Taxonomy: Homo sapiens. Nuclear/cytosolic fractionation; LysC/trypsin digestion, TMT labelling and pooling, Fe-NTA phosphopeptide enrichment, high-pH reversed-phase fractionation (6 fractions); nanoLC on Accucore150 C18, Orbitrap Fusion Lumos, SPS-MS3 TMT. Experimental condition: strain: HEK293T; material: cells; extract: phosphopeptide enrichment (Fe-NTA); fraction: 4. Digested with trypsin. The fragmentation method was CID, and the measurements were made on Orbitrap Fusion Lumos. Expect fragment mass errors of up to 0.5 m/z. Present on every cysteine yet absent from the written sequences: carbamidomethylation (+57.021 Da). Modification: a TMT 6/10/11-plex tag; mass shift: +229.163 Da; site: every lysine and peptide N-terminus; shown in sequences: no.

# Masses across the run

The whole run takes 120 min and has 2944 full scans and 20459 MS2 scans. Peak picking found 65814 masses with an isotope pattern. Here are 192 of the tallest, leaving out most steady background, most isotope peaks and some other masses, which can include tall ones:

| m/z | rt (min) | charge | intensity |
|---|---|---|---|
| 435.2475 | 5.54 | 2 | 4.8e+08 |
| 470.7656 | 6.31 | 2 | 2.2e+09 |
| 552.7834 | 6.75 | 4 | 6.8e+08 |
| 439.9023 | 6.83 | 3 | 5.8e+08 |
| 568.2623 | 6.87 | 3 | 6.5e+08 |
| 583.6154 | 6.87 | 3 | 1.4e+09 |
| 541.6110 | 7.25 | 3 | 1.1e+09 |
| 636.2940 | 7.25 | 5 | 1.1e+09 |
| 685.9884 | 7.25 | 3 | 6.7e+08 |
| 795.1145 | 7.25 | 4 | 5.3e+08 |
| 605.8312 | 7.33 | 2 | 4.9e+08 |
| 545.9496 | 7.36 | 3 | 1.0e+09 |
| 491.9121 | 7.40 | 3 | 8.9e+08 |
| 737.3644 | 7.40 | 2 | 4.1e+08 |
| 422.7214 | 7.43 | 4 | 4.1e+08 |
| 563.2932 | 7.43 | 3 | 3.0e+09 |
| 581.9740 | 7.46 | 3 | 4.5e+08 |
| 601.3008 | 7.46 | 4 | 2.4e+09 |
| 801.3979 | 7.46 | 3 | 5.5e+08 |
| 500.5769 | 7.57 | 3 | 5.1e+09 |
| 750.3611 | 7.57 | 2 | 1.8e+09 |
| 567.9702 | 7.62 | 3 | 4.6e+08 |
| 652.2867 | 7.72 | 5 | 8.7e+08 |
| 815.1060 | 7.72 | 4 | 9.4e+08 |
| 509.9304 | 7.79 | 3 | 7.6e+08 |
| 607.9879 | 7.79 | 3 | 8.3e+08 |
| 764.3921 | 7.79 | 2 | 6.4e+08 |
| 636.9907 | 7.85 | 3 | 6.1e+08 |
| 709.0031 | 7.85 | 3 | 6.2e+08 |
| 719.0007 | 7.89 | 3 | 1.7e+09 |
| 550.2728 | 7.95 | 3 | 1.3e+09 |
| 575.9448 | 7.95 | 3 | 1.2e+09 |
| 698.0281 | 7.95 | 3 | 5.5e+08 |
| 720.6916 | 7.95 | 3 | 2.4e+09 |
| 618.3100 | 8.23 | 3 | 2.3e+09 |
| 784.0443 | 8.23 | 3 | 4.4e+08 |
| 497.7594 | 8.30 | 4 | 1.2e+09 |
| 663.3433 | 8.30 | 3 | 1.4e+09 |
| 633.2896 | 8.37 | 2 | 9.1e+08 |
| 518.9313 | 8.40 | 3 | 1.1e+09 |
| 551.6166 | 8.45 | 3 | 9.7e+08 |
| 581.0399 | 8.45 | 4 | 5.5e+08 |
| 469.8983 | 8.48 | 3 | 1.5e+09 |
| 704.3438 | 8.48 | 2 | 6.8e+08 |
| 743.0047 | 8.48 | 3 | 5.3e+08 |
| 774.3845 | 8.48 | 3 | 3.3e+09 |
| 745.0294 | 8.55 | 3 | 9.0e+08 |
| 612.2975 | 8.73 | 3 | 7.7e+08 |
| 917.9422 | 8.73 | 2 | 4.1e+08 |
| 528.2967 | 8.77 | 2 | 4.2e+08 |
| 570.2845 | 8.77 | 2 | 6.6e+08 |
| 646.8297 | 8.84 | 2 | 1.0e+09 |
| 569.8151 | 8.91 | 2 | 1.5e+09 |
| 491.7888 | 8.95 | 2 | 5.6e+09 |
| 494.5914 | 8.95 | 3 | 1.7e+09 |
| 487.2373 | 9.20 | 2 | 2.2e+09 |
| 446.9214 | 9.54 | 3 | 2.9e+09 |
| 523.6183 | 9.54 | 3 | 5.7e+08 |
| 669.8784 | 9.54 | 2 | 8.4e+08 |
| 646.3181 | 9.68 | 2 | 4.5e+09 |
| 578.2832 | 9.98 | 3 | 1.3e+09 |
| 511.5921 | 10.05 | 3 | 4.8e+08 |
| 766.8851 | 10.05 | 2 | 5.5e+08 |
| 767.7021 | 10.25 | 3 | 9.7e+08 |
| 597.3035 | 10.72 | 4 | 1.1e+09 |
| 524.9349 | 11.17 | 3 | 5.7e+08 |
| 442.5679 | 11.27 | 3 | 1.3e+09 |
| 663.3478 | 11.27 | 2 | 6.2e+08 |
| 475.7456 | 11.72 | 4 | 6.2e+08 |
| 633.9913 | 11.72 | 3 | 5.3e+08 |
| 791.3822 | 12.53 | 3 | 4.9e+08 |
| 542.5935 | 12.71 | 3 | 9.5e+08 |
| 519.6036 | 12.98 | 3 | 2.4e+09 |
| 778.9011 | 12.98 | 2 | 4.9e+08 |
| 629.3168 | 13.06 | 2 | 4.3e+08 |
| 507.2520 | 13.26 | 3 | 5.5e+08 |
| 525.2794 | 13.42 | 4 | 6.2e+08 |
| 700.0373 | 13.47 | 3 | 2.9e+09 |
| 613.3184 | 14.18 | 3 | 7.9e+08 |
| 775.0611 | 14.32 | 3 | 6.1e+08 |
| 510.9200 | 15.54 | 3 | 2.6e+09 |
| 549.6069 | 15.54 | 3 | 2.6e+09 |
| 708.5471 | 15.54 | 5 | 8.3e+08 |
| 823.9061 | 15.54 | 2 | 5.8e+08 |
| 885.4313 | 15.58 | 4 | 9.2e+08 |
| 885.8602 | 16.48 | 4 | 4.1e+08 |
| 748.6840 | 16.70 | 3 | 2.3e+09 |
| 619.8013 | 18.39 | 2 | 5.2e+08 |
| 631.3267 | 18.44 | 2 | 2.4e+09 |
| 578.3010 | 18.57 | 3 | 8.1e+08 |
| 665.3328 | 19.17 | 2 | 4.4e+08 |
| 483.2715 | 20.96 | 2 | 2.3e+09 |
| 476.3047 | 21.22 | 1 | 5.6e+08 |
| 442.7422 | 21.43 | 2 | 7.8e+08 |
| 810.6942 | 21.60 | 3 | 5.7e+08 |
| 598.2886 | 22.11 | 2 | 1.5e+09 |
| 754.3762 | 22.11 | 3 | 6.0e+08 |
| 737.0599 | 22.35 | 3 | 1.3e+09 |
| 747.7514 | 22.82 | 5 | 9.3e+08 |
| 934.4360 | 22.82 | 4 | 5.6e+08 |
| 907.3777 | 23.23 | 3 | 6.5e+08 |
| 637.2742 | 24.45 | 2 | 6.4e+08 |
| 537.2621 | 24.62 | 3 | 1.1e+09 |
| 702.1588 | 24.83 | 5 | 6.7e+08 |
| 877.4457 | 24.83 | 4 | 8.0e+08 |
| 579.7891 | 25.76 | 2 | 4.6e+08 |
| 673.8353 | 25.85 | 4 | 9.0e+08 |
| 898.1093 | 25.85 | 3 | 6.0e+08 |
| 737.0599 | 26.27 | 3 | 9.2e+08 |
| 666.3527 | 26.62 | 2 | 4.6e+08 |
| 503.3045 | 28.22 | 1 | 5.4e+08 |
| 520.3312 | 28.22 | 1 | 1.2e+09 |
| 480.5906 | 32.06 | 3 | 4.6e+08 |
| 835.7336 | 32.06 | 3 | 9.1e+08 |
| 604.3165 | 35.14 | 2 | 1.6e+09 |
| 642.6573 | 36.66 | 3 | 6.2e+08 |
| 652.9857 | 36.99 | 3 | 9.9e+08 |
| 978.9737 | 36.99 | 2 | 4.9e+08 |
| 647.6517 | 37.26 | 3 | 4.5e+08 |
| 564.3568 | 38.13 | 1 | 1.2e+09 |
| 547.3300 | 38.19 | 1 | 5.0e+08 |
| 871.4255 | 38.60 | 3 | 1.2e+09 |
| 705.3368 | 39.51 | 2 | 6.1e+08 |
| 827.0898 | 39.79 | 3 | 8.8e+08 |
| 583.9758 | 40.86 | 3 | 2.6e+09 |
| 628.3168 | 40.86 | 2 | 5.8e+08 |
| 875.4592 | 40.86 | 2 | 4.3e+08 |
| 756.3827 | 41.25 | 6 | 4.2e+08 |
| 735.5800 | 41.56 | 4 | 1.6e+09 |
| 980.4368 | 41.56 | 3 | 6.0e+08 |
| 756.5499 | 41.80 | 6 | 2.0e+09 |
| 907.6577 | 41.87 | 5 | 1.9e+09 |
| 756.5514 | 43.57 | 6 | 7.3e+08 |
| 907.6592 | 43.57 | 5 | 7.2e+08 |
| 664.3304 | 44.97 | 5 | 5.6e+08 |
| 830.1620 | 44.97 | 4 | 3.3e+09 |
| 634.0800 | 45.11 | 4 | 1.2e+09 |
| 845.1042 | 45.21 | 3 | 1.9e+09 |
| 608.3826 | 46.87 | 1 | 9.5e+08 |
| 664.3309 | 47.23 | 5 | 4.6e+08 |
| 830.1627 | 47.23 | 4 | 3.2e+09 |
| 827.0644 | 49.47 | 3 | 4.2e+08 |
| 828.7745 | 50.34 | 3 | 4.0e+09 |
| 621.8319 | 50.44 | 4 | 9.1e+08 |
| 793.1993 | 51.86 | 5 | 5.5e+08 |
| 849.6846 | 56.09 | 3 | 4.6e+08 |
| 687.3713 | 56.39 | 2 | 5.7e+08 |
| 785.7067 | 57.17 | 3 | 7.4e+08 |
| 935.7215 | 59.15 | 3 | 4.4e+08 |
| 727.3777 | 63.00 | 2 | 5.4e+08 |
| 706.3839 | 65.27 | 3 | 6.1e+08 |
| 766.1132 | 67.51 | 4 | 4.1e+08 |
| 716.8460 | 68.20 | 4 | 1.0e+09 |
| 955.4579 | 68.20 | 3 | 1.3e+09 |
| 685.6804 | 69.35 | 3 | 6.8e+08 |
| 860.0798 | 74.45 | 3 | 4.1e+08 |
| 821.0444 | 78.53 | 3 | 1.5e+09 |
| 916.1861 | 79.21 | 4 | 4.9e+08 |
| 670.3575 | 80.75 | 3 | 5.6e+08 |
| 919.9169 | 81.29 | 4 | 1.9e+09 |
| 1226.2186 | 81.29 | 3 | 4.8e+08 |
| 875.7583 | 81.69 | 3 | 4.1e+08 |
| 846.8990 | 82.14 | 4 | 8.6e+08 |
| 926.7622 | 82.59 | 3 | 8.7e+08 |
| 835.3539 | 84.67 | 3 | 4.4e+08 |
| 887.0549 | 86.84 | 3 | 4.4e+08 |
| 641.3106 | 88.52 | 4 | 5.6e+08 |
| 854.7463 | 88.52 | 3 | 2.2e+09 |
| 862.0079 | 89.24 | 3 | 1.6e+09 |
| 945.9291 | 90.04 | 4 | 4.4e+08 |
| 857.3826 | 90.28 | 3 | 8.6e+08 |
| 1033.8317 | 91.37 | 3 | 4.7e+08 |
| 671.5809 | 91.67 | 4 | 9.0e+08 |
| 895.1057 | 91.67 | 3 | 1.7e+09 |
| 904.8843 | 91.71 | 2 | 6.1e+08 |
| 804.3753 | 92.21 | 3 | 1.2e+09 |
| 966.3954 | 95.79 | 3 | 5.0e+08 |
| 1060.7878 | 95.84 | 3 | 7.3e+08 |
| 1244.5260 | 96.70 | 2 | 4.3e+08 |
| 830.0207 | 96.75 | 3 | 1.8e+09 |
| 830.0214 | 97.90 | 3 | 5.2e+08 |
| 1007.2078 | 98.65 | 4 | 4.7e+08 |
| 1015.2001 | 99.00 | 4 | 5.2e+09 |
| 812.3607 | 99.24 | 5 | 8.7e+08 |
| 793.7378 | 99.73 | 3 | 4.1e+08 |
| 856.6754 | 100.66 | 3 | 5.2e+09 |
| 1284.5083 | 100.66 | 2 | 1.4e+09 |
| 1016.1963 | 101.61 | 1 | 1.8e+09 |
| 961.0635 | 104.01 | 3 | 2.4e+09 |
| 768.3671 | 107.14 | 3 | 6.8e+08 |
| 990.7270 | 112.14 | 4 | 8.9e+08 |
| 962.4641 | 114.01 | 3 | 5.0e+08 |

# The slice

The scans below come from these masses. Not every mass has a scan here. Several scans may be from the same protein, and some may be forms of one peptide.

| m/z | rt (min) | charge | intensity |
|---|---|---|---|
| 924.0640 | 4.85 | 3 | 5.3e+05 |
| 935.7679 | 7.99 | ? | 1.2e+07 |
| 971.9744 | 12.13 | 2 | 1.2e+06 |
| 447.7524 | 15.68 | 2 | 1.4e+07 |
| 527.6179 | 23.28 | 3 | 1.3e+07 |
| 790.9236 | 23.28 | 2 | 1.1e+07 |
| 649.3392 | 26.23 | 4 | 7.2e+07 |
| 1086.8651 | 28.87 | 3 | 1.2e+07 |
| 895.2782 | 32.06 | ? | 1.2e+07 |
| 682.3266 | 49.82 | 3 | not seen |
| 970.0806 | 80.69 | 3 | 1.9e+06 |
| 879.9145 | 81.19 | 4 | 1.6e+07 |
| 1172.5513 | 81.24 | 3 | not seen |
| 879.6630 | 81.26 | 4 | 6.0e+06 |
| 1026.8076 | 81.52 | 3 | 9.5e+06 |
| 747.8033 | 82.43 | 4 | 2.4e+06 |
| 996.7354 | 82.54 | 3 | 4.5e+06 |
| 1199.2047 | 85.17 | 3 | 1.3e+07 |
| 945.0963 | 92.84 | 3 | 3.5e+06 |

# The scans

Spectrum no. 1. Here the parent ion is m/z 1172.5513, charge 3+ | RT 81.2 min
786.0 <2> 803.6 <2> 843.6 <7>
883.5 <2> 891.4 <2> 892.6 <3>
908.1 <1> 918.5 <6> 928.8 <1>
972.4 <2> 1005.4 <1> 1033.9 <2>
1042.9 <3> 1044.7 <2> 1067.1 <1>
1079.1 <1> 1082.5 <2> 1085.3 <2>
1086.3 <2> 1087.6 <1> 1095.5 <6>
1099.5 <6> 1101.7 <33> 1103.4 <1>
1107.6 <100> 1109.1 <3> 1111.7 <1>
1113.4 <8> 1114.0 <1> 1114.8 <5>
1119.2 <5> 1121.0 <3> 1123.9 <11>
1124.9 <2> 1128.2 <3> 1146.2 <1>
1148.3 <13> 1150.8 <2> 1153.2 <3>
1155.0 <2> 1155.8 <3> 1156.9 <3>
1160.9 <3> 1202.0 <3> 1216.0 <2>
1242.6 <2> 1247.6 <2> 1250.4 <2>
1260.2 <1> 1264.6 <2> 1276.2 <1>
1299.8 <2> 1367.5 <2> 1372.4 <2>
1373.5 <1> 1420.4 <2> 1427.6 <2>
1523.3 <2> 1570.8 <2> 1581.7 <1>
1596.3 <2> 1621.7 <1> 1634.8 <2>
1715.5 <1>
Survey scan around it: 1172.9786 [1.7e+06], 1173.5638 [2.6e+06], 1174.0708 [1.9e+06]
Annotated peaks: {"y7": 1107.6, "b11-H3PO4^2": 843.6, "b4": 918.5, "b15-H3PO4^2": 1121.0, "b11^2": 892.6, "b16-H3PO4^2": 1155.8, "y19-H3PO4^2": 1250.4, "y19^2": 1299.8, "y9-H3PO4": 1247.6, "b11-H2O^2": 883.5}
Peptide call: KSEDS[+79.9663]LLRNSDEEES[+79.9663]ASESELWK, 0.25; or KSEDS[+79.9663]LLRNSDEEESAS[+79.9663]ESELWK, 0.20; or KSEDSLLRNS[+79.9663]DEEES[+79.9663]ASESELWK, 0.15; or KSEDSLLRNS[+79.9663]DEEESAS[+79.9663]ESELWK, 0.15; or something unlisted, 0.25
Source protein: Protein FRA10AC1 (FRA10AC1, Q70Z53), if the peptide is right

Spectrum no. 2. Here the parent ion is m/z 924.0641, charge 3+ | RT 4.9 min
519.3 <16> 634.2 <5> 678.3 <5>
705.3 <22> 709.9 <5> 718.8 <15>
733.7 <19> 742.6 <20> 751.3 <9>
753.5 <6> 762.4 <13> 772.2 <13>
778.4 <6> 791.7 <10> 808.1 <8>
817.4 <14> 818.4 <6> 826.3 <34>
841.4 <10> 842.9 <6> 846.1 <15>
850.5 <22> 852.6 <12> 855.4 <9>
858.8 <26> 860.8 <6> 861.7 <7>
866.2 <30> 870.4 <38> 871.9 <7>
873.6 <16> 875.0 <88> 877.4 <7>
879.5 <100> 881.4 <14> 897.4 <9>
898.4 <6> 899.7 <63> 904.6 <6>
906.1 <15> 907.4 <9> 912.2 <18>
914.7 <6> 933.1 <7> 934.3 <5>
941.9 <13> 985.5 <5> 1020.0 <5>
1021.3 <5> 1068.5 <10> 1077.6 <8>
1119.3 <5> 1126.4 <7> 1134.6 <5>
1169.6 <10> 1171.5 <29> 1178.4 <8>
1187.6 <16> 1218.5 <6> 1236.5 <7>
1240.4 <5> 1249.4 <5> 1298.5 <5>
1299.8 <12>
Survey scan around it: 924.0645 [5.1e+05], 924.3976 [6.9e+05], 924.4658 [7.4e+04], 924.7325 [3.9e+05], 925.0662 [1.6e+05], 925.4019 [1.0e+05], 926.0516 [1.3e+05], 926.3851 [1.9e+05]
Annotated peaks: {"b16^2": 870.4, "b15^2": 826.3, "b11": 1171.5, "y4": 519.3, "b13^2": 718.8, "b15-H2O^2": 817.4, "b18^2": 941.9, "b14^2": 762.4, "b12": 1299.8, "y14-H3PO4^2": 751.3, "b21-H3PO4^2": 1077.6, "y24-H3PO4^2": 1178.4, "y12-H3PO4": 1236.5, "y8-H3PO4": 877.4, "b21^2": 1126.4, "y10": 1119.3, "b20-H3PO4^2": 1020.0, "b24-H3PO4^2": 1249.4, "b22-H3PO4^2": 1134.6, "y10-H3PO4": 1021.3, "b24^2": 1298.5, "y5": 634.2}
Peptide call: SPPASSAASADQHSQSGSSS[+79.9663]DNTER, 0.35; or SPPASSAASADQHSQSGS[+79.9663]SSDNTER, 0.30; or SPPASSAASADQHSQSGSS[+79.9663]SDNTER, 0.20; or SPPASSAASADQHSQS[+79.9663]GSSSDNTER, 0.10
Source protein: YY1-associated factor 2 (YAF2, Q8IY57)

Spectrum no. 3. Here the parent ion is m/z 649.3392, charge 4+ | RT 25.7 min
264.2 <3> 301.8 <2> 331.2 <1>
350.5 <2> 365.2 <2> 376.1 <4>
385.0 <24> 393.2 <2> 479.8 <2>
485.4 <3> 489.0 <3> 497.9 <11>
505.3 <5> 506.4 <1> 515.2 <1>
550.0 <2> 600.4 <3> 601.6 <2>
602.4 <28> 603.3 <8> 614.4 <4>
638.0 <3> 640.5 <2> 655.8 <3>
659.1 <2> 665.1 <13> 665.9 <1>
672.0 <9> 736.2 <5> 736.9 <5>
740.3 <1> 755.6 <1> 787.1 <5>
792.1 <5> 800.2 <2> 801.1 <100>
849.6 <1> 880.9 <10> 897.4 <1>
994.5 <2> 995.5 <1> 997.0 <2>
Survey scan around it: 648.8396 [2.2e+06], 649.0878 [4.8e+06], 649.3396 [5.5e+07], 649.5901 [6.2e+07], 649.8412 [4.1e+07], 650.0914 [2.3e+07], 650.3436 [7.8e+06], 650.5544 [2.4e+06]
Annotated peaks: {"b10^2": 801.1, "y3": 602.4, "y5^2": 385.0, "y7^2": 497.9, "b8^2": 672.0, "y3 M+1": 603.3, "b9^2": 736.2, "y2": 505.3, "b10-H2O^2": 792.1, "b7^2": 614.4, "b5^2": 485.4, "b6^2": 550.0, "y2 M+1": 506.4}
Peptide call: TPSPKEEDEEPES[-18.0106]PPEK, 0.85; or something unlisted, 0.15
Source protein: Nuclear ubiquitous casein and cyclin-dependent kinase substrate 1 (NUCKS1, Q9H1E3)

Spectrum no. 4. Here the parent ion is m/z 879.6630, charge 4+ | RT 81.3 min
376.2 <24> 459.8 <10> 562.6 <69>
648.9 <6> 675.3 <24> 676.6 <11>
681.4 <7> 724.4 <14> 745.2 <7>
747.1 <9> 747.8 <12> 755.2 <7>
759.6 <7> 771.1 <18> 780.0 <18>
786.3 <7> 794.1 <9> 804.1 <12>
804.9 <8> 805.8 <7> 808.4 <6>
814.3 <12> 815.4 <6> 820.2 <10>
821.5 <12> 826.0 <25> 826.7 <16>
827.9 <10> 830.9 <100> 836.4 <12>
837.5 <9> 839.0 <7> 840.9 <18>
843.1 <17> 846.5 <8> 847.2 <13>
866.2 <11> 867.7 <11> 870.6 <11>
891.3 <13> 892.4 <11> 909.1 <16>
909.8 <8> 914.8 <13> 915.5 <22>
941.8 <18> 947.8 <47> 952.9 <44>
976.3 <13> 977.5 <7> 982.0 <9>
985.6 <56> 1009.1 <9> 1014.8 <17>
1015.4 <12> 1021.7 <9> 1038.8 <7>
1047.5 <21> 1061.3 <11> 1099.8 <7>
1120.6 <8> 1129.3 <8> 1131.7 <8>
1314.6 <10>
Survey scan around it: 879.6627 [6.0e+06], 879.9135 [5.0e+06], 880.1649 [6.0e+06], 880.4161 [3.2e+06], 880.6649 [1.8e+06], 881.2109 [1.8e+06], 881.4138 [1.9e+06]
Annotated peaks: {"y2 or b11-H3PO4^3": 562.6, "b21^3": 985.6, "b20^3 or b12-H2O^2": 947.8, "b21-H3PO4^3": 952.9, "y1": 376.2, "y3": 675.3, "b14^3": 724.4, "y5": 891.3, "b4^2": 459.8, "b13^2": 1021.7, "b15-H3PO4^2": 1120.6, "b13^3": 681.4, "a5": 977.5, "b13-H3PO4^3": 648.9}
Peptide call: KSEDSLLRNS[+79.9663]DEEES[+79.9663]ASESELWK, 0.20; or KSEDS[+79.9663]LLRNSDEEES[+79.9663]ASESELWK, 0.20; or KSEDS[+79.9663]LLRNS[+79.9663]DEEESASESELWK, 0.15; or KSEDSLLRNS[+79.9663]DEEESAS[+79.9663]ESELWK, 0.10; or something unlisted, 0.35
Source protein: Protein FRA10AC1 (FRA10AC1, Q70Z53), if the peptide is right

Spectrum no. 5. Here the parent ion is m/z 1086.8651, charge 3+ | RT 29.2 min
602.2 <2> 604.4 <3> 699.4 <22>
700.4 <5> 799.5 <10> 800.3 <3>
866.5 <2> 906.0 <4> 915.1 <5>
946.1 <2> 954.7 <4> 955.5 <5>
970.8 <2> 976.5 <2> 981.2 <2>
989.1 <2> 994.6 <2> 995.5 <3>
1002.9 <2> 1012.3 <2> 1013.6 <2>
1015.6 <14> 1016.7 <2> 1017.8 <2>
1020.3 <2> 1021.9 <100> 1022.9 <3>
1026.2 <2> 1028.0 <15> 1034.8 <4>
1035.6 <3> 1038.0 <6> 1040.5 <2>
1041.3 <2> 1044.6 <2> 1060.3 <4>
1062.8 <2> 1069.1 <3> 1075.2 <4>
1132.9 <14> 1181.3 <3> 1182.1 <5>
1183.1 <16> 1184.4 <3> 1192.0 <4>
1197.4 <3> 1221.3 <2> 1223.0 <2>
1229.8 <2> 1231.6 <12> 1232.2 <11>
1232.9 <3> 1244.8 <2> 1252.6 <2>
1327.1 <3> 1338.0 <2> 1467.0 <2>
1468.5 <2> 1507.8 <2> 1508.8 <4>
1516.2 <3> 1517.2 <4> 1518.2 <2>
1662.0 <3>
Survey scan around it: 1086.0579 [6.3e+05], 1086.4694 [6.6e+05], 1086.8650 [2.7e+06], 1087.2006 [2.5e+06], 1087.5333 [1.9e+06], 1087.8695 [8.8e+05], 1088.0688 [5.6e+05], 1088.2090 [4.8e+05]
Annotated peaks: {"y4": 699.4, "b13^2": 1132.9, "b15-H3PO4^2": 1231.6, "b3-H2O": 799.5, "y4 M+1": 700.4, "b10-H3PO4^2": 906.0, "b3-H2O M+1": 800.3, "y6": 995.5, "b14^2": 1197.4, "b11-H3PO4^2": 970.8, "y17-H3PO4^2": 1223.0, "y9-H3PO4": 1252.6, "y14-H3PO4^2": 1040.5, "y3": 602.2, "y7-H3PO4": 994.6}
Peptide call: EKTPS[+79.9663]PKEEDEEPES[+79.9663]PPEK, 0.75; or EKT[+79.9663]PSPKEEDEEPES[+79.9663]PPEK, 0.25
Source protein: Nuclear ubiquitous casein and cyclin-dependent kinase substrate 1 (NUCKS1, Q9H1E3)

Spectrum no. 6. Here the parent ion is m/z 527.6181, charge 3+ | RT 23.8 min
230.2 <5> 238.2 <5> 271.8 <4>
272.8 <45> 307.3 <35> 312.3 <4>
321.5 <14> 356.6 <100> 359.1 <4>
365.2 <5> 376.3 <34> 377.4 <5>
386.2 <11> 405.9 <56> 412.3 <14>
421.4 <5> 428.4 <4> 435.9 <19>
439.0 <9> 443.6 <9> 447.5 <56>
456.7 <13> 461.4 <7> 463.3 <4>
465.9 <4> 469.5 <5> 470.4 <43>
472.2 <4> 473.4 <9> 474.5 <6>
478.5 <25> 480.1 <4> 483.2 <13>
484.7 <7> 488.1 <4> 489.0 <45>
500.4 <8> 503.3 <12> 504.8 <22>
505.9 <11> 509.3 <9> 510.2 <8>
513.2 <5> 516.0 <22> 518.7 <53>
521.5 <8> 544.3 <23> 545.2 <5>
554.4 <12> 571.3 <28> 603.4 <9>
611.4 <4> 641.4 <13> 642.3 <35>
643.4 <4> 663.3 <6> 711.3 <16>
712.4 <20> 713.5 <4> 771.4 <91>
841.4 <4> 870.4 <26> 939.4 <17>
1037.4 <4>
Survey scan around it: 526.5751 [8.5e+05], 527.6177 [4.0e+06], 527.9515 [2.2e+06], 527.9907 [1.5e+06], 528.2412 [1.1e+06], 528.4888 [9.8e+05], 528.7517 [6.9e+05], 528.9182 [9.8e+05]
Annotated peaks: {"y5-H3PO4^2 or y4^2": 356.6, "b6": 771.4, "y5^2": 405.9, "y2": 447.5, "y3^2": 272.8, "y6^2 or b8-H3PO4^2": 470.4, "b5": 642.3, "y4-H3PO4^2": 307.3, "y1": 376.3, "b4": 571.3, "b7": 870.4, "y3": 544.3, "y5-H3PO4": 712.4, "b7^2": 435.9, "y6": 939.4, "y4": 711.3, "y7-H3PO4^2": 456.7, "b3-NH3": 483.2, "b10-H3PO4^2 or b4-NH3": 554.4, "b6^2": 386.2, "b10^2": 603.4, "b3": 500.4, "y3 M+1": 545.2, "y6-H3PO4^2": 421.4, "y6-H3PO4": 841.4, "b5 M+1": 643.4, "a3": 472.2, "b8": 1037.4, "y5-H3PO4 M+1": 713.5}
Peptide call: NGVAAEVS[+79.9663]PAK, 0.99
Source protein: HIRA-interacting protein 3 (HIRIP3, Q9BW71)

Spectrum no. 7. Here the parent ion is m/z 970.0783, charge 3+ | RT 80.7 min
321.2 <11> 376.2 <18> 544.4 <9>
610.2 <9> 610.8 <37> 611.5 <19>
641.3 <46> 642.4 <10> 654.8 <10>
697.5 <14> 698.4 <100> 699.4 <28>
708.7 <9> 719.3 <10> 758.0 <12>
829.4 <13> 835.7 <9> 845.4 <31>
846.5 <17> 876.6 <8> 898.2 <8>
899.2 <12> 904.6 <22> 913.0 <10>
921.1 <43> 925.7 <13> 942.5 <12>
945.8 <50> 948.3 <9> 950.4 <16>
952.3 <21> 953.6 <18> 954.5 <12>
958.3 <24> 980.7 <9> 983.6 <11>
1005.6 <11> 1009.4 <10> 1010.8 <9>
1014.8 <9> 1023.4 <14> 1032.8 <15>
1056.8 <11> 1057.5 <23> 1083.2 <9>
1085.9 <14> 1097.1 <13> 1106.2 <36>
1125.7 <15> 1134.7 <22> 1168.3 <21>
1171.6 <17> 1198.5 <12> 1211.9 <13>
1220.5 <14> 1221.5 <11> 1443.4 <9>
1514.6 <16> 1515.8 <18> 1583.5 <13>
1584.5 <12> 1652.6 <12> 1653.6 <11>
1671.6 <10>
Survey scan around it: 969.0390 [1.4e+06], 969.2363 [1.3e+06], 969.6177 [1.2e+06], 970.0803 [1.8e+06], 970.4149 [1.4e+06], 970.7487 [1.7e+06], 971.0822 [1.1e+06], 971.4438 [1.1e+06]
Annotated peaks: {"y5": 698.4, "y4": 641.3, "y9^2": 610.8, "b17^2": 1106.2, "y6": 845.4, "y5 M+1": 699.4, "b11 M+1": 1515.8, "y1": 376.2, "y6 M+1": 846.5, "b11": 1514.6, "b16^2": 1032.8, "y9": 1220.5, "b16-H2O^2": 1023.4, "b18-H3PO4^2": 1085.9, "b12-H2O": 1583.5, "b12-H2O M+1": 1584.5, "b11^2": 758.0, "b16-H3PO4^2": 983.6, "b17-H3PO4^2": 1056.8, "y4^2": 321.2, "y9 M+1": 1221.5, "y4 M+1": 642.4, "b10": 1443.4, "b13-H2O^2": 835.7, "b11-H3PO4^2": 708.7, "b6": 1083.2, "y3": 544.4}
Peptide call: FNS[+79.9663]ES[+79.9663]ESGSEASSPDYFGPPAK, 0.30; or FNS[+79.9663]ESESGS[+79.9663]EASSPDYFGPPAK, 0.20; or FNS[+79.9663]ESES[+79.9663]GSEASSPDYFGPPAK, 0.15; or FNSES[+79.9663]ES[+79.9663]GSEASSPDYFGPPAK, 0.15; or something unlisted, 0.20
Source protein: HIRA-interacting protein 3 (HIRIP3, Q9BW71), if the peptide is right

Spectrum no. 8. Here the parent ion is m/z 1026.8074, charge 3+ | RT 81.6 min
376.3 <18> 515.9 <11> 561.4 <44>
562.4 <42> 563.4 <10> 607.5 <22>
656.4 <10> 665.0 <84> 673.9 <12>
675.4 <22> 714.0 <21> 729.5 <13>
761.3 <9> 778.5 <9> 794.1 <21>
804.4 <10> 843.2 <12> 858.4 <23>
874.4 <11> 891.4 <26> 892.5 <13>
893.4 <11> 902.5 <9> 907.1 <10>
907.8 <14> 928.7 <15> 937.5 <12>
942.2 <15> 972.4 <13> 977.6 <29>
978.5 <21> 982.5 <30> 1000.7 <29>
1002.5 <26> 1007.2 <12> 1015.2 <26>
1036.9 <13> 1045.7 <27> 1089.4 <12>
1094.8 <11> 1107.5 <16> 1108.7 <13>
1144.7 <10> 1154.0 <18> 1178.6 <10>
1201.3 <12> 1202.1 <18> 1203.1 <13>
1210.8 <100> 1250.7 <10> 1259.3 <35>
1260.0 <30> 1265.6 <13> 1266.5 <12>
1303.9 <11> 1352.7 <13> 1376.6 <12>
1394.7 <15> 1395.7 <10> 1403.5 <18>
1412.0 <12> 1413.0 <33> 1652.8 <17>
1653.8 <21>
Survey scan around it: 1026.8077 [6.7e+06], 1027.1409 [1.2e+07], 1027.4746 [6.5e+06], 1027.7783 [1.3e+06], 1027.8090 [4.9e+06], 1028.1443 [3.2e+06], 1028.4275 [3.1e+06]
Annotated peaks: {"b10-H3PO4^2": 665.0, "b3": 561.4, "b20^2": 1259.3, "y19^2": 1260.0, "b15-H2O^2": 977.6, "b17-H3PO4^2": 1045.7, "y6-H2O or a7": 1002.5, "y5": 891.4, "b13-H3PO4^2": 858.4, "b9-H3PO4^2": 607.5, "y3": 675.4, "b12-H3PO4^2": 794.1, "y12 M+1": 1653.8, "b10^2": 714.0, "y1": 376.3, "y12": 1652.8, "y7": 1107.5, "y10": 1394.7, "b13^2": 907.8, "y5 M+1": 892.5, "y9": 1265.6, "y7 M+1": 1108.7, "b11-H3PO4^2": 729.5, "b15-H3PO4^2": 937.5, "y9 M+1": 1266.5, "y10-H2O": 1376.6, "b12^2": 843.2, "b17^2 or y16-NH3^2": 1094.8, "b7^2": 515.9, "y4": 804.4, "y8": 1178.6, "y10 M+1": 1395.7, "b8": 1144.7, "b9^2": 656.4, "b5": 761.3, "b11^2": 778.5}
Peptide call: SEDSLLRNS[+79.9663]DEEESASESELWK, 0.98
Source protein: Protein FRA10AC1 (FRA10AC1, Q70Z53)

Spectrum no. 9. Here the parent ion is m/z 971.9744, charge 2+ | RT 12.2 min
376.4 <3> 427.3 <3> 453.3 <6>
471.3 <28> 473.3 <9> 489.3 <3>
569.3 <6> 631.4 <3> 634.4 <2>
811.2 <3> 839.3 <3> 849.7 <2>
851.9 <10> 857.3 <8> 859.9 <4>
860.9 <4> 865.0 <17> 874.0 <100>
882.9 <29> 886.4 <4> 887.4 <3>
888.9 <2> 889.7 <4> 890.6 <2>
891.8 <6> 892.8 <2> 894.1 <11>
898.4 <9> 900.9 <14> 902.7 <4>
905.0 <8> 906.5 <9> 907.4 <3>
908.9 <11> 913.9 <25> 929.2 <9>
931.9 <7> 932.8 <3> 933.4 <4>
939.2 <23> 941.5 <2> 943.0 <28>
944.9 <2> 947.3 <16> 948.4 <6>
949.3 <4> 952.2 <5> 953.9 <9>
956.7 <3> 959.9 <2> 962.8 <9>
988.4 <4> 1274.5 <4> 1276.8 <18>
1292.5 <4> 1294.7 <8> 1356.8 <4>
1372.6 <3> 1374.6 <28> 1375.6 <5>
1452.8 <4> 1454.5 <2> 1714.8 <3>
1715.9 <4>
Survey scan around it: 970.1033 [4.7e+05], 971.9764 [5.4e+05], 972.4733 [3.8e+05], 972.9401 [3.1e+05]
Annotated peaks: {"b3-H3PO4": 471.3, "y10": 1374.6, "y10-H3PO4": 1276.8, "precursor-H2O^2": 962.8, "y2": 473.3, "y6": 857.3, "b3": 569.3, "y10 M+1": 1375.6, "b7-H3PO4": 988.4, "b11-H3PO4": 1372.6, "y1": 376.4, "y4": 631.4, "y6-H2O": 839.3}
Peptide call: GTT[+79.9663]PPRS[+79.9663]PEASPK, 0.80; or GT[+79.9663]TPPRS[+79.9663]PEASPK, 0.05; or something unlisted, 0.15
Source protein: Junctophilin-1 (JPH1, Q9HDC5)

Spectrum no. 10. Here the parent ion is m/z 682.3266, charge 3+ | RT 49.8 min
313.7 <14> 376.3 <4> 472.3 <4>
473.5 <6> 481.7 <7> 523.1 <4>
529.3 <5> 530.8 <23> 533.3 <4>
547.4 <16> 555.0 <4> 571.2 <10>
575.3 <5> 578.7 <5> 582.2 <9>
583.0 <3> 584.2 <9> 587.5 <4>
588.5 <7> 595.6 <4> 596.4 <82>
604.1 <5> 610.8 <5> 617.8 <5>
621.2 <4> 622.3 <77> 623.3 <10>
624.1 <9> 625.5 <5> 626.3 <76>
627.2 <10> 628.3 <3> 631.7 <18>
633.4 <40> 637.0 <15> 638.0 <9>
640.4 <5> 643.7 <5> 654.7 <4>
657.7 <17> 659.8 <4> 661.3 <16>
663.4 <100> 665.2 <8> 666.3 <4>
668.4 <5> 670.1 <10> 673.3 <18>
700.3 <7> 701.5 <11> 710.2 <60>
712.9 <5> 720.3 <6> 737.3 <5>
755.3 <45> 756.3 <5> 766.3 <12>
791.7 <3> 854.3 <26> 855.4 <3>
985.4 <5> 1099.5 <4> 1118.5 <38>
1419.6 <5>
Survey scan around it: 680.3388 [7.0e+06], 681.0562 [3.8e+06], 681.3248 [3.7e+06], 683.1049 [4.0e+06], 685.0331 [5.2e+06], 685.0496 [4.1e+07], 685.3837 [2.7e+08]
Annotated peaks: {"y12^2": 663.4, "b8^2": 596.4, "b4-H3PO4": 622.3, "y6": 626.3, "b10^2": 710.2, "y7": 755.3, "y8": 854.3, "b7^2": 530.8, "b10-H3PO4^2": 661.3, "b8-H3PO4^2": 547.4, "b9-H2O^2": 637.0, "y6^2": 313.7, "b10-H2O^2": 701.5, "b4-H3PO4 M+1": 623.3, "y6 M+1": 627.2, "b7-H3PO4^2": 481.7, "b4": 720.3, "y5": 529.3, "b10": 1419.6, "y7 M+1": 756.3, "y9": 985.4, "y7-H2O": 737.3, "y13^2": 712.9, "b3-H3PO4": 523.1, "b3": 621.2, "y10": 1099.5, "y8 M+1": 855.4}
Peptide call: SHS[+79.9663]VPENMVEPPLSGR, 0.60; or S[+79.9663]HSVPENMVEPPLSGR, 0.35
Source protein: Pleckstrin homology domain-containing family G member 3 (PLEKHG3, A1L390)

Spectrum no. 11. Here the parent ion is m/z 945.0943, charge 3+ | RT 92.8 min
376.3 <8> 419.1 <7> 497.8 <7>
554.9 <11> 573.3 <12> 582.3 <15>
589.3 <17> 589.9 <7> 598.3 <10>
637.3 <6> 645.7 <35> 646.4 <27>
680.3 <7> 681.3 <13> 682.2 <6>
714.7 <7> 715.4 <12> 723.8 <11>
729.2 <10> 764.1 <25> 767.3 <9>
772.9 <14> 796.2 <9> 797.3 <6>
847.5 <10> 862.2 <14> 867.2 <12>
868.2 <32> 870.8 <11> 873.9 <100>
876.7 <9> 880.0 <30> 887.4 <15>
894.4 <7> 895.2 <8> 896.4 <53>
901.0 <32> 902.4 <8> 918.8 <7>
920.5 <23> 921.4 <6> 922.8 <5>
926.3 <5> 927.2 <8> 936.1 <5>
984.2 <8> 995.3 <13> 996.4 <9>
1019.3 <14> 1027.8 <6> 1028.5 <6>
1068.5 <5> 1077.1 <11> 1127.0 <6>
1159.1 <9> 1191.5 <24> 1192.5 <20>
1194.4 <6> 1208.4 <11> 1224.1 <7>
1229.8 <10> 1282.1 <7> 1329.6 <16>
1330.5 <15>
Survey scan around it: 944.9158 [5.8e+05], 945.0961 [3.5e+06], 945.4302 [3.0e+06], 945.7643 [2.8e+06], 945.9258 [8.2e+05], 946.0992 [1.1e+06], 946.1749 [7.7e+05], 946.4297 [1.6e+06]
Annotated peaks: {"b10-H3PO4^2": 645.7, "y10": 1191.5, "y15^2": 920.5, "y10 M+1": 1192.5, "b9-H3PO4^2": 589.3, "y4": 582.3, "b12-H3PO4^2": 772.9, "b16^2": 1019.3, "y5": 681.3, "y8": 995.3, "b3": 573.3, "y7": 867.2, "b8^2": 554.9, "b19^2": 1208.4, "b17^2": 1077.1, "b14-H3PO4^2 or b13^2": 870.8, "b11-H2O^2 or y18-H2O^3": 729.2, "y6": 796.2, "b19-H3PO4^2": 1159.1, "y8 M+1": 996.4, "b5": 767.3, "b15^2": 984.2, "y3": 419.1, "b7^2": 497.8, "b17-H3PO4^2": 1027.8, "y6 M+1": 797.3, "y5 M+1": 682.2}
Peptide call: LDDGHLNNS[+79.9663]LSS[+79.9663]PVQADVYFPR, 0.55; or LDDGHLNNSLS[+79.9663]S[+79.9663]PVQADVYFPR, 0.25; or LDDGHLNNS[+79.9663]LS[+79.9663]SPVQADVYFPR, 0.20
Source protein: Galectin-related protein (LGALSL, Q3ZCW2)

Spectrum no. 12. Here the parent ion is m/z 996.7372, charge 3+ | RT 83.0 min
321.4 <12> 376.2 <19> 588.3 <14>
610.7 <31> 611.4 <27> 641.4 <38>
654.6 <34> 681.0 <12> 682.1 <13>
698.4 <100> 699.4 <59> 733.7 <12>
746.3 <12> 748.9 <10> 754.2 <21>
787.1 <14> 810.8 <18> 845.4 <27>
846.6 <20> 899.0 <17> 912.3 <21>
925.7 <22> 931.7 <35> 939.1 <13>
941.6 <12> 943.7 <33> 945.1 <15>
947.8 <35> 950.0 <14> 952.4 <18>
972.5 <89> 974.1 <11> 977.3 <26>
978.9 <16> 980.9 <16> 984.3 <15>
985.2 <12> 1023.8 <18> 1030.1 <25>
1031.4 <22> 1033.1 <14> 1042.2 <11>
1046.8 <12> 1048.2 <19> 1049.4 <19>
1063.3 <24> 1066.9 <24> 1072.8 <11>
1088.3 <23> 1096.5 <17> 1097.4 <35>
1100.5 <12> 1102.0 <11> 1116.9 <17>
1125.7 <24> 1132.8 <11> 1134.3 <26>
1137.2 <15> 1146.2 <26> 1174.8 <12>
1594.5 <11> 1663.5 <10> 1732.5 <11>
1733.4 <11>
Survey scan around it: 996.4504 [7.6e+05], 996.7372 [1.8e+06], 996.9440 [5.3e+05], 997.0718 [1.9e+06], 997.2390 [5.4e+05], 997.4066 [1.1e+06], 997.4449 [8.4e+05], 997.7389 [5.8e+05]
Annotated peaks: {"y5": 698.4, "y5 M+1": 699.4, "y4": 641.4, "y9^2": 610.7, "y6": 845.4, "b17^2": 1146.2, "b18-H3PO4^2": 1125.7, "b16-H2O^2": 1063.3, "y1": 376.2, "b16-H3PO4^2": 1023.8, "b4": 787.1, "y15^2": 950.0, "y4^2": 321.4, "b18^2": 1174.8, "b15-H3PO4^2 or y15-NH3^2": 941.6, "b16^2": 1072.8}
Peptide call: FNS[+79.9663]ESESGSEAS[+79.9663]S[+79.9663]PDYFGPPAK, 0.20; or FNS[+79.9663]ESESGS[+79.9663]EASS[+79.9663]PDYFGPPAK, 0.10; or FNS[+79.9663]ES[+79.9663]ES[+79.9663]GSEASSPDYFGPPAK, 0.05; or FNS[+79.9663]ES[+79.9663]ESGS[+79.9663]EASSPDYFGPPAK, 0.05; or something unlisted, 0.60
Source protein: HIRA-interacting protein 3 (HIRIP3, Q9BW71), if the peptide is right

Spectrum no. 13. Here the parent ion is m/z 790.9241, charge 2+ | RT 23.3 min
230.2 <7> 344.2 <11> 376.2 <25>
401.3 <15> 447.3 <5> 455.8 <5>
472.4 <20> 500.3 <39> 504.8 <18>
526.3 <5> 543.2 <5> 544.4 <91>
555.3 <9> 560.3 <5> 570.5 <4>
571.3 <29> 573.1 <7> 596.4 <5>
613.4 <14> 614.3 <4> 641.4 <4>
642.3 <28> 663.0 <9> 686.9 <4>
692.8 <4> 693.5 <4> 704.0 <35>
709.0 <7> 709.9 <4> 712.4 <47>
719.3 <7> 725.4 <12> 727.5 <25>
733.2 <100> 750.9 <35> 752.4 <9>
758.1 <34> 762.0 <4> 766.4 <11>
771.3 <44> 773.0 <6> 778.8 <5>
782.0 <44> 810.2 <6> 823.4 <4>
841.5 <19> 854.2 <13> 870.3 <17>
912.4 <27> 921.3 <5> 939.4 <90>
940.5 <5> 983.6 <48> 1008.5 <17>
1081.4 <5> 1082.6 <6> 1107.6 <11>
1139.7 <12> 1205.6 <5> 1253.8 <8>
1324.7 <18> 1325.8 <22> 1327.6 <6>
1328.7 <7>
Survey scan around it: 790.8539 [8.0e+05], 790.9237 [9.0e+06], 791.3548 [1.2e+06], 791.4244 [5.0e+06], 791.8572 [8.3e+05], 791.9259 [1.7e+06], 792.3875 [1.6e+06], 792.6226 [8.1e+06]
The same neutral mass as scan 6, in a different charge state. Shared peaks include scan 6's b4, b5, b6, b7, y1, y2, y3 and y6.
Annotated peaks: {"y3": 544.4, "y6": 939.4, "y8-H3PO4": 983.6, "y5-H3PO4": 712.4, "precursor-H2O^2": 782.0, "b6": 771.3, "b3": 500.3, "b4": 571.3, "b5": 642.3, "y7-H3PO4": 912.4, "y1": 376.2, "a3": 472.4, "y6-H3PO4": 841.5, "b7": 870.3, "b2": 401.3, "y4-H3PO4": 613.4, "y10-H3PO4": 1139.7, "b10-H3PO4": 1107.6, "b1": 344.2, "y9-H3PO4": 1082.6, "y5": 810.2, "y2": 447.3, "y8": 1081.4, "b10": 1205.6, "y3-H2O": 526.3, "y6 M+1": 940.5, "y6-H2O": 921.3, "a4": 543.2, "y10-H3PO4^2": 570.5}
Peptide call: NGVAAEVS[+79.9663]PAK, 0.99
Source protein: HIRA-interacting protein 3 (HIRIP3, Q9BW71)

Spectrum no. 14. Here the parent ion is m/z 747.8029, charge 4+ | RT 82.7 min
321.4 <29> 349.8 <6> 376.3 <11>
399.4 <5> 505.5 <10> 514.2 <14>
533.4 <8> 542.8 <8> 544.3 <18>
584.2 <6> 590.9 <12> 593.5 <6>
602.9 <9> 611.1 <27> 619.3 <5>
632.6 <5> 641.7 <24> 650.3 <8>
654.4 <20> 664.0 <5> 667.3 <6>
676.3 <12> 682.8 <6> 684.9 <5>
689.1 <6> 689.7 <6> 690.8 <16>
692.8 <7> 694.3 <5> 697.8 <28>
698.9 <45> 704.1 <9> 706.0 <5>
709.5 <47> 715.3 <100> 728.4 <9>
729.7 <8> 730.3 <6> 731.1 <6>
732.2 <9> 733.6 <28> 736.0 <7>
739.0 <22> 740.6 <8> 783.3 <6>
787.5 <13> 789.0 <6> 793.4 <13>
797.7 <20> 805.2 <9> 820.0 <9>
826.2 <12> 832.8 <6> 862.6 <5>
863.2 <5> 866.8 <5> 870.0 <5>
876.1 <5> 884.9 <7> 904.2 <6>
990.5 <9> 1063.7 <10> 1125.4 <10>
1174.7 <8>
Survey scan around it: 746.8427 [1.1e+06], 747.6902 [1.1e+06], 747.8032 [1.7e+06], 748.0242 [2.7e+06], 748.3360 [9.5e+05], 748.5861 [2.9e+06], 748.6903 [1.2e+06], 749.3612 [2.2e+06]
Annotated peaks: {"y5": 698.9, "y4^2": 321.4, "y12^2": 733.6, "y9^2": 611.1, "y4": 641.7, "y10^2 or b8^2": 654.4, "y3": 544.3, "b4": 787.5, "y1": 376.3, "b16-H2O^2": 1063.7, "b18^2": 1174.7, "y5^2": 349.8, "y15^2": 870.0, "b13-H2O^2": 876.1}
Peptide call: FNS[+79.9663]ES[+79.9663]ES[+79.9663]GSEASSPDYFGPPAK, 0.20; or FNS[+79.9663]ES[+79.9663]ESGS[+79.9663]EASSPDYFGPPAK, 0.15; or FNS[+79.9663]ESES[+79.9663]GS[+79.9663]EASSPDYFGPPAK, 0.10; or FNSES[+79.9663]ES[+79.9663]GS[+79.9663]EASSPDYFGPPAK, 0.05; or something unlisted, 0.50
Source protein: HIRA-interacting protein 3 (HIRIP3, Q9BW71), if the peptide is right

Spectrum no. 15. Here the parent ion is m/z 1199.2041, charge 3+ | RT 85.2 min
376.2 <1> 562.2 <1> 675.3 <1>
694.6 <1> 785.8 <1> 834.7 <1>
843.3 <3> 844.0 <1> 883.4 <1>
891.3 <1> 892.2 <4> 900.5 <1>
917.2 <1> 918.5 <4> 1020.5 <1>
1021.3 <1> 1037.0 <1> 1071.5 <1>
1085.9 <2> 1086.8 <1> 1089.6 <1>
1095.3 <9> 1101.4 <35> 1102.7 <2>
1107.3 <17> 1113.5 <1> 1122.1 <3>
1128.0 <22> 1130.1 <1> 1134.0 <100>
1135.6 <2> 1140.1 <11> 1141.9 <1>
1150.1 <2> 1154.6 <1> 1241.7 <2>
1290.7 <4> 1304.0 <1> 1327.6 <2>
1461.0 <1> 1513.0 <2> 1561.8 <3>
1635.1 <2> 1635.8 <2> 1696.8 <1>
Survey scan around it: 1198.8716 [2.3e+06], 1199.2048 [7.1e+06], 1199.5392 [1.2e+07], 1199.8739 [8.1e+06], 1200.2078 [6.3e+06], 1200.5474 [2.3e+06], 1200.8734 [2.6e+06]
Annotated peaks: {"y16-H3PO4^2": 1134.0, "b4": 918.5, "b11^2": 892.2, "y19-H3PO4^2": 1290.7, "b11-H3PO4^2": 843.3, "b22-H3PO4^2": 1561.8, "y9-H3PO4": 1327.6, "y7-H3PO4": 1089.6}
Peptide call: KSEDSLLRNS[+79.9663]DEEES[+79.9663]AS[+79.9663]ESELWK, 0.75; or KSEDS[+79.9663]LLRNSDEEES[+79.9663]AS[+79.9663]ESELWK, 0.20
Source protein: Protein FRA10AC1 (FRA10AC1, Q70Z53)

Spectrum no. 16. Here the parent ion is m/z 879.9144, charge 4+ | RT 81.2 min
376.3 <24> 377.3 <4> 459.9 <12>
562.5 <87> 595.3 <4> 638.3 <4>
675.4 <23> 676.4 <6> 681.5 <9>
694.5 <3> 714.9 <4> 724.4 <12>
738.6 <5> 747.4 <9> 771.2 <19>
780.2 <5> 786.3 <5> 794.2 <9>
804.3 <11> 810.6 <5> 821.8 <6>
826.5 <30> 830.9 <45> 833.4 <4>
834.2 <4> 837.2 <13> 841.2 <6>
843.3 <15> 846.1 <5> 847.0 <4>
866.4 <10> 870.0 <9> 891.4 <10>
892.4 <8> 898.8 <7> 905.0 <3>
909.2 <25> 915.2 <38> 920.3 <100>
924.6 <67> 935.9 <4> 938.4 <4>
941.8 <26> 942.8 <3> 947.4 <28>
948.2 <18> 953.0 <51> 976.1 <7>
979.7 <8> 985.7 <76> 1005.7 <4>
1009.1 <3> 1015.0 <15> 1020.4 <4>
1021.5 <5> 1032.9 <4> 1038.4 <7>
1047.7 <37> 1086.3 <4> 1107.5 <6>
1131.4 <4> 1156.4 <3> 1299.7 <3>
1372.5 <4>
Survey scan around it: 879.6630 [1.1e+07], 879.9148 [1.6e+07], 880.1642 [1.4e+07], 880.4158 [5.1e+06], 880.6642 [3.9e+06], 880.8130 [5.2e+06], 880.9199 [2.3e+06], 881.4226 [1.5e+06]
Annotated peaks: {"y2": 562.5, "b21^3": 985.7, "y13^2": 924.6, "b21-H3PO4^3": 953.0, "b20-H3PO4^3 or y13-H2O^2": 915.2, "b22^3": 1047.7, "y1": 376.3, "y3": 675.4, "b16-H3PO4^3": 771.2, "b22-H3PO4^3": 1015.0, "b11-H3PO4^2 or b18-H3PO4^3": 843.3, "b14^3": 724.4, "b4^2": 459.9, "y4": 804.3, "y5": 891.4, "b13^3": 681.5, "b15-H3PO4^3": 747.4, "y3 M+1": 676.4, "y7": 1107.5, "b13^2": 1021.5, "b5": 1005.7, "y1 M+1": 377.3, "y6": 1020.4, "b8^2": 694.5, "b16-H3PO4^2": 1156.4, "y19^2": 1299.7}
Peptide call: KSEDSLLRNS[+79.9663]DEEES[+79.9663]ASESELWK via the M+1 peak, 0.65; or KSEDSLLRNS[+79.9663]DEEESAS[+79.9663]ESELWK via the M+1 peak, 0.15; or KSEDS[+79.9663]LLRNSDEEES[+79.9663]ASESELWK via the M+1 peak, 0.10
Source protein: Protein FRA10AC1 (FRA10AC1, Q70Z53)

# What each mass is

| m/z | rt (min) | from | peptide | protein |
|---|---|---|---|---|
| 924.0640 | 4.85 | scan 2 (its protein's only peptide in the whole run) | SPPASSAASADQHSQSGSSS[+79.9663]DNTER (site uncertain) | YAF2 (rests on one peptide) |
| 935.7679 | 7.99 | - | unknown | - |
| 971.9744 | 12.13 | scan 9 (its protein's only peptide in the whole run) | GTT[+79.9663]PPRS[+79.9663]PEASPK (site uncertain) | JPH1 (rests on one peptide) |
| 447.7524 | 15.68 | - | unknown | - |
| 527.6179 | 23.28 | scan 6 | NGVAAEVS[+79.9663]PAK | HIRIP3 |
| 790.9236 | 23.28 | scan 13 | NGVAAEVS[+79.9663]PAK | HIRIP3 |
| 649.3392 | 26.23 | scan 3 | TPSPKEEDEEPES[-18.0106]PPEK | NUCKS1 |
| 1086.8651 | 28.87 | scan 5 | EKTPS[+79.9663]PKEEDEEPES[+79.9663]PPEK (site uncertain) | NUCKS1 |
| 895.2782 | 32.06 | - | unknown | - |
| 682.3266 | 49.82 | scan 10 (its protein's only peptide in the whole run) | SHS[+79.9663]VPENMVEPPLSGR (site uncertain) | PLEKHG3 (rests on one peptide) |
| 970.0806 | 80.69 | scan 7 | FNS[+79.9663]ES[+79.9663]ESGSEASSPDYFGPPAK (only a guess) | HIRIP3, if the peptide is right |
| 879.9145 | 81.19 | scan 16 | KSEDSLLRNS[+79.9663]DEEES[+79.9663]ASESELWK via the M+1 peak (site uncertain) | FRA10AC1 |
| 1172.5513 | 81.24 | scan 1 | KSEDS[+79.9663]LLRNSDEEES[+79.9663]ASESELWK (only a guess) | FRA10AC1, if the peptide is right |
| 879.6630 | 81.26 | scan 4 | KSEDSLLRNS[+79.9663]DEEES[+79.9663]ASESELWK (only a guess) | FRA10AC1, if the peptide is right |
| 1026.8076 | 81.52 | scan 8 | SEDSLLRNS[+79.9663]DEEESASESELWK | FRA10AC1 |
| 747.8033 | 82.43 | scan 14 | FNS[+79.9663]ES[+79.9663]ES[+79.9663]GSEASSPDYFGPPAK (only a guess) | HIRIP3, if the peptide is right |
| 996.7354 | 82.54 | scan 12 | FNS[+79.9663]ESESGSEAS[+79.9663]S[+79.9663]PDYFGPPAK (only a guess) | HIRIP3, if the peptide is right |
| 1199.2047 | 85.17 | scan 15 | KSEDSLLRNS[+79.9663]DEEES[+79.9663]AS[+79.9663]ESELWK (site uncertain) | FRA10AC1 |
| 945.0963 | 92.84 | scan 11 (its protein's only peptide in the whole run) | LDDGHLNNS[+79.9663]LSS[+79.9663]PVQADVYFPR (site uncertain) | LGALSL (rests on one peptide) |

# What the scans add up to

- Scans 3 and 5: 2 peptides of Nuclear ubiquitous casein and cyclin-dependent kinase substrate 1 (NUCKS1, Q9H1E3). These scans cover residues 200-218 of its 243 residues.
- Scans 8, 15 and 16: 2 peptides of Protein FRA10AC1 (FRA10AC1, Q70Z53). These scans cover residues 269-291 of its 315 residues. Scans 1 and 4 may belong here too.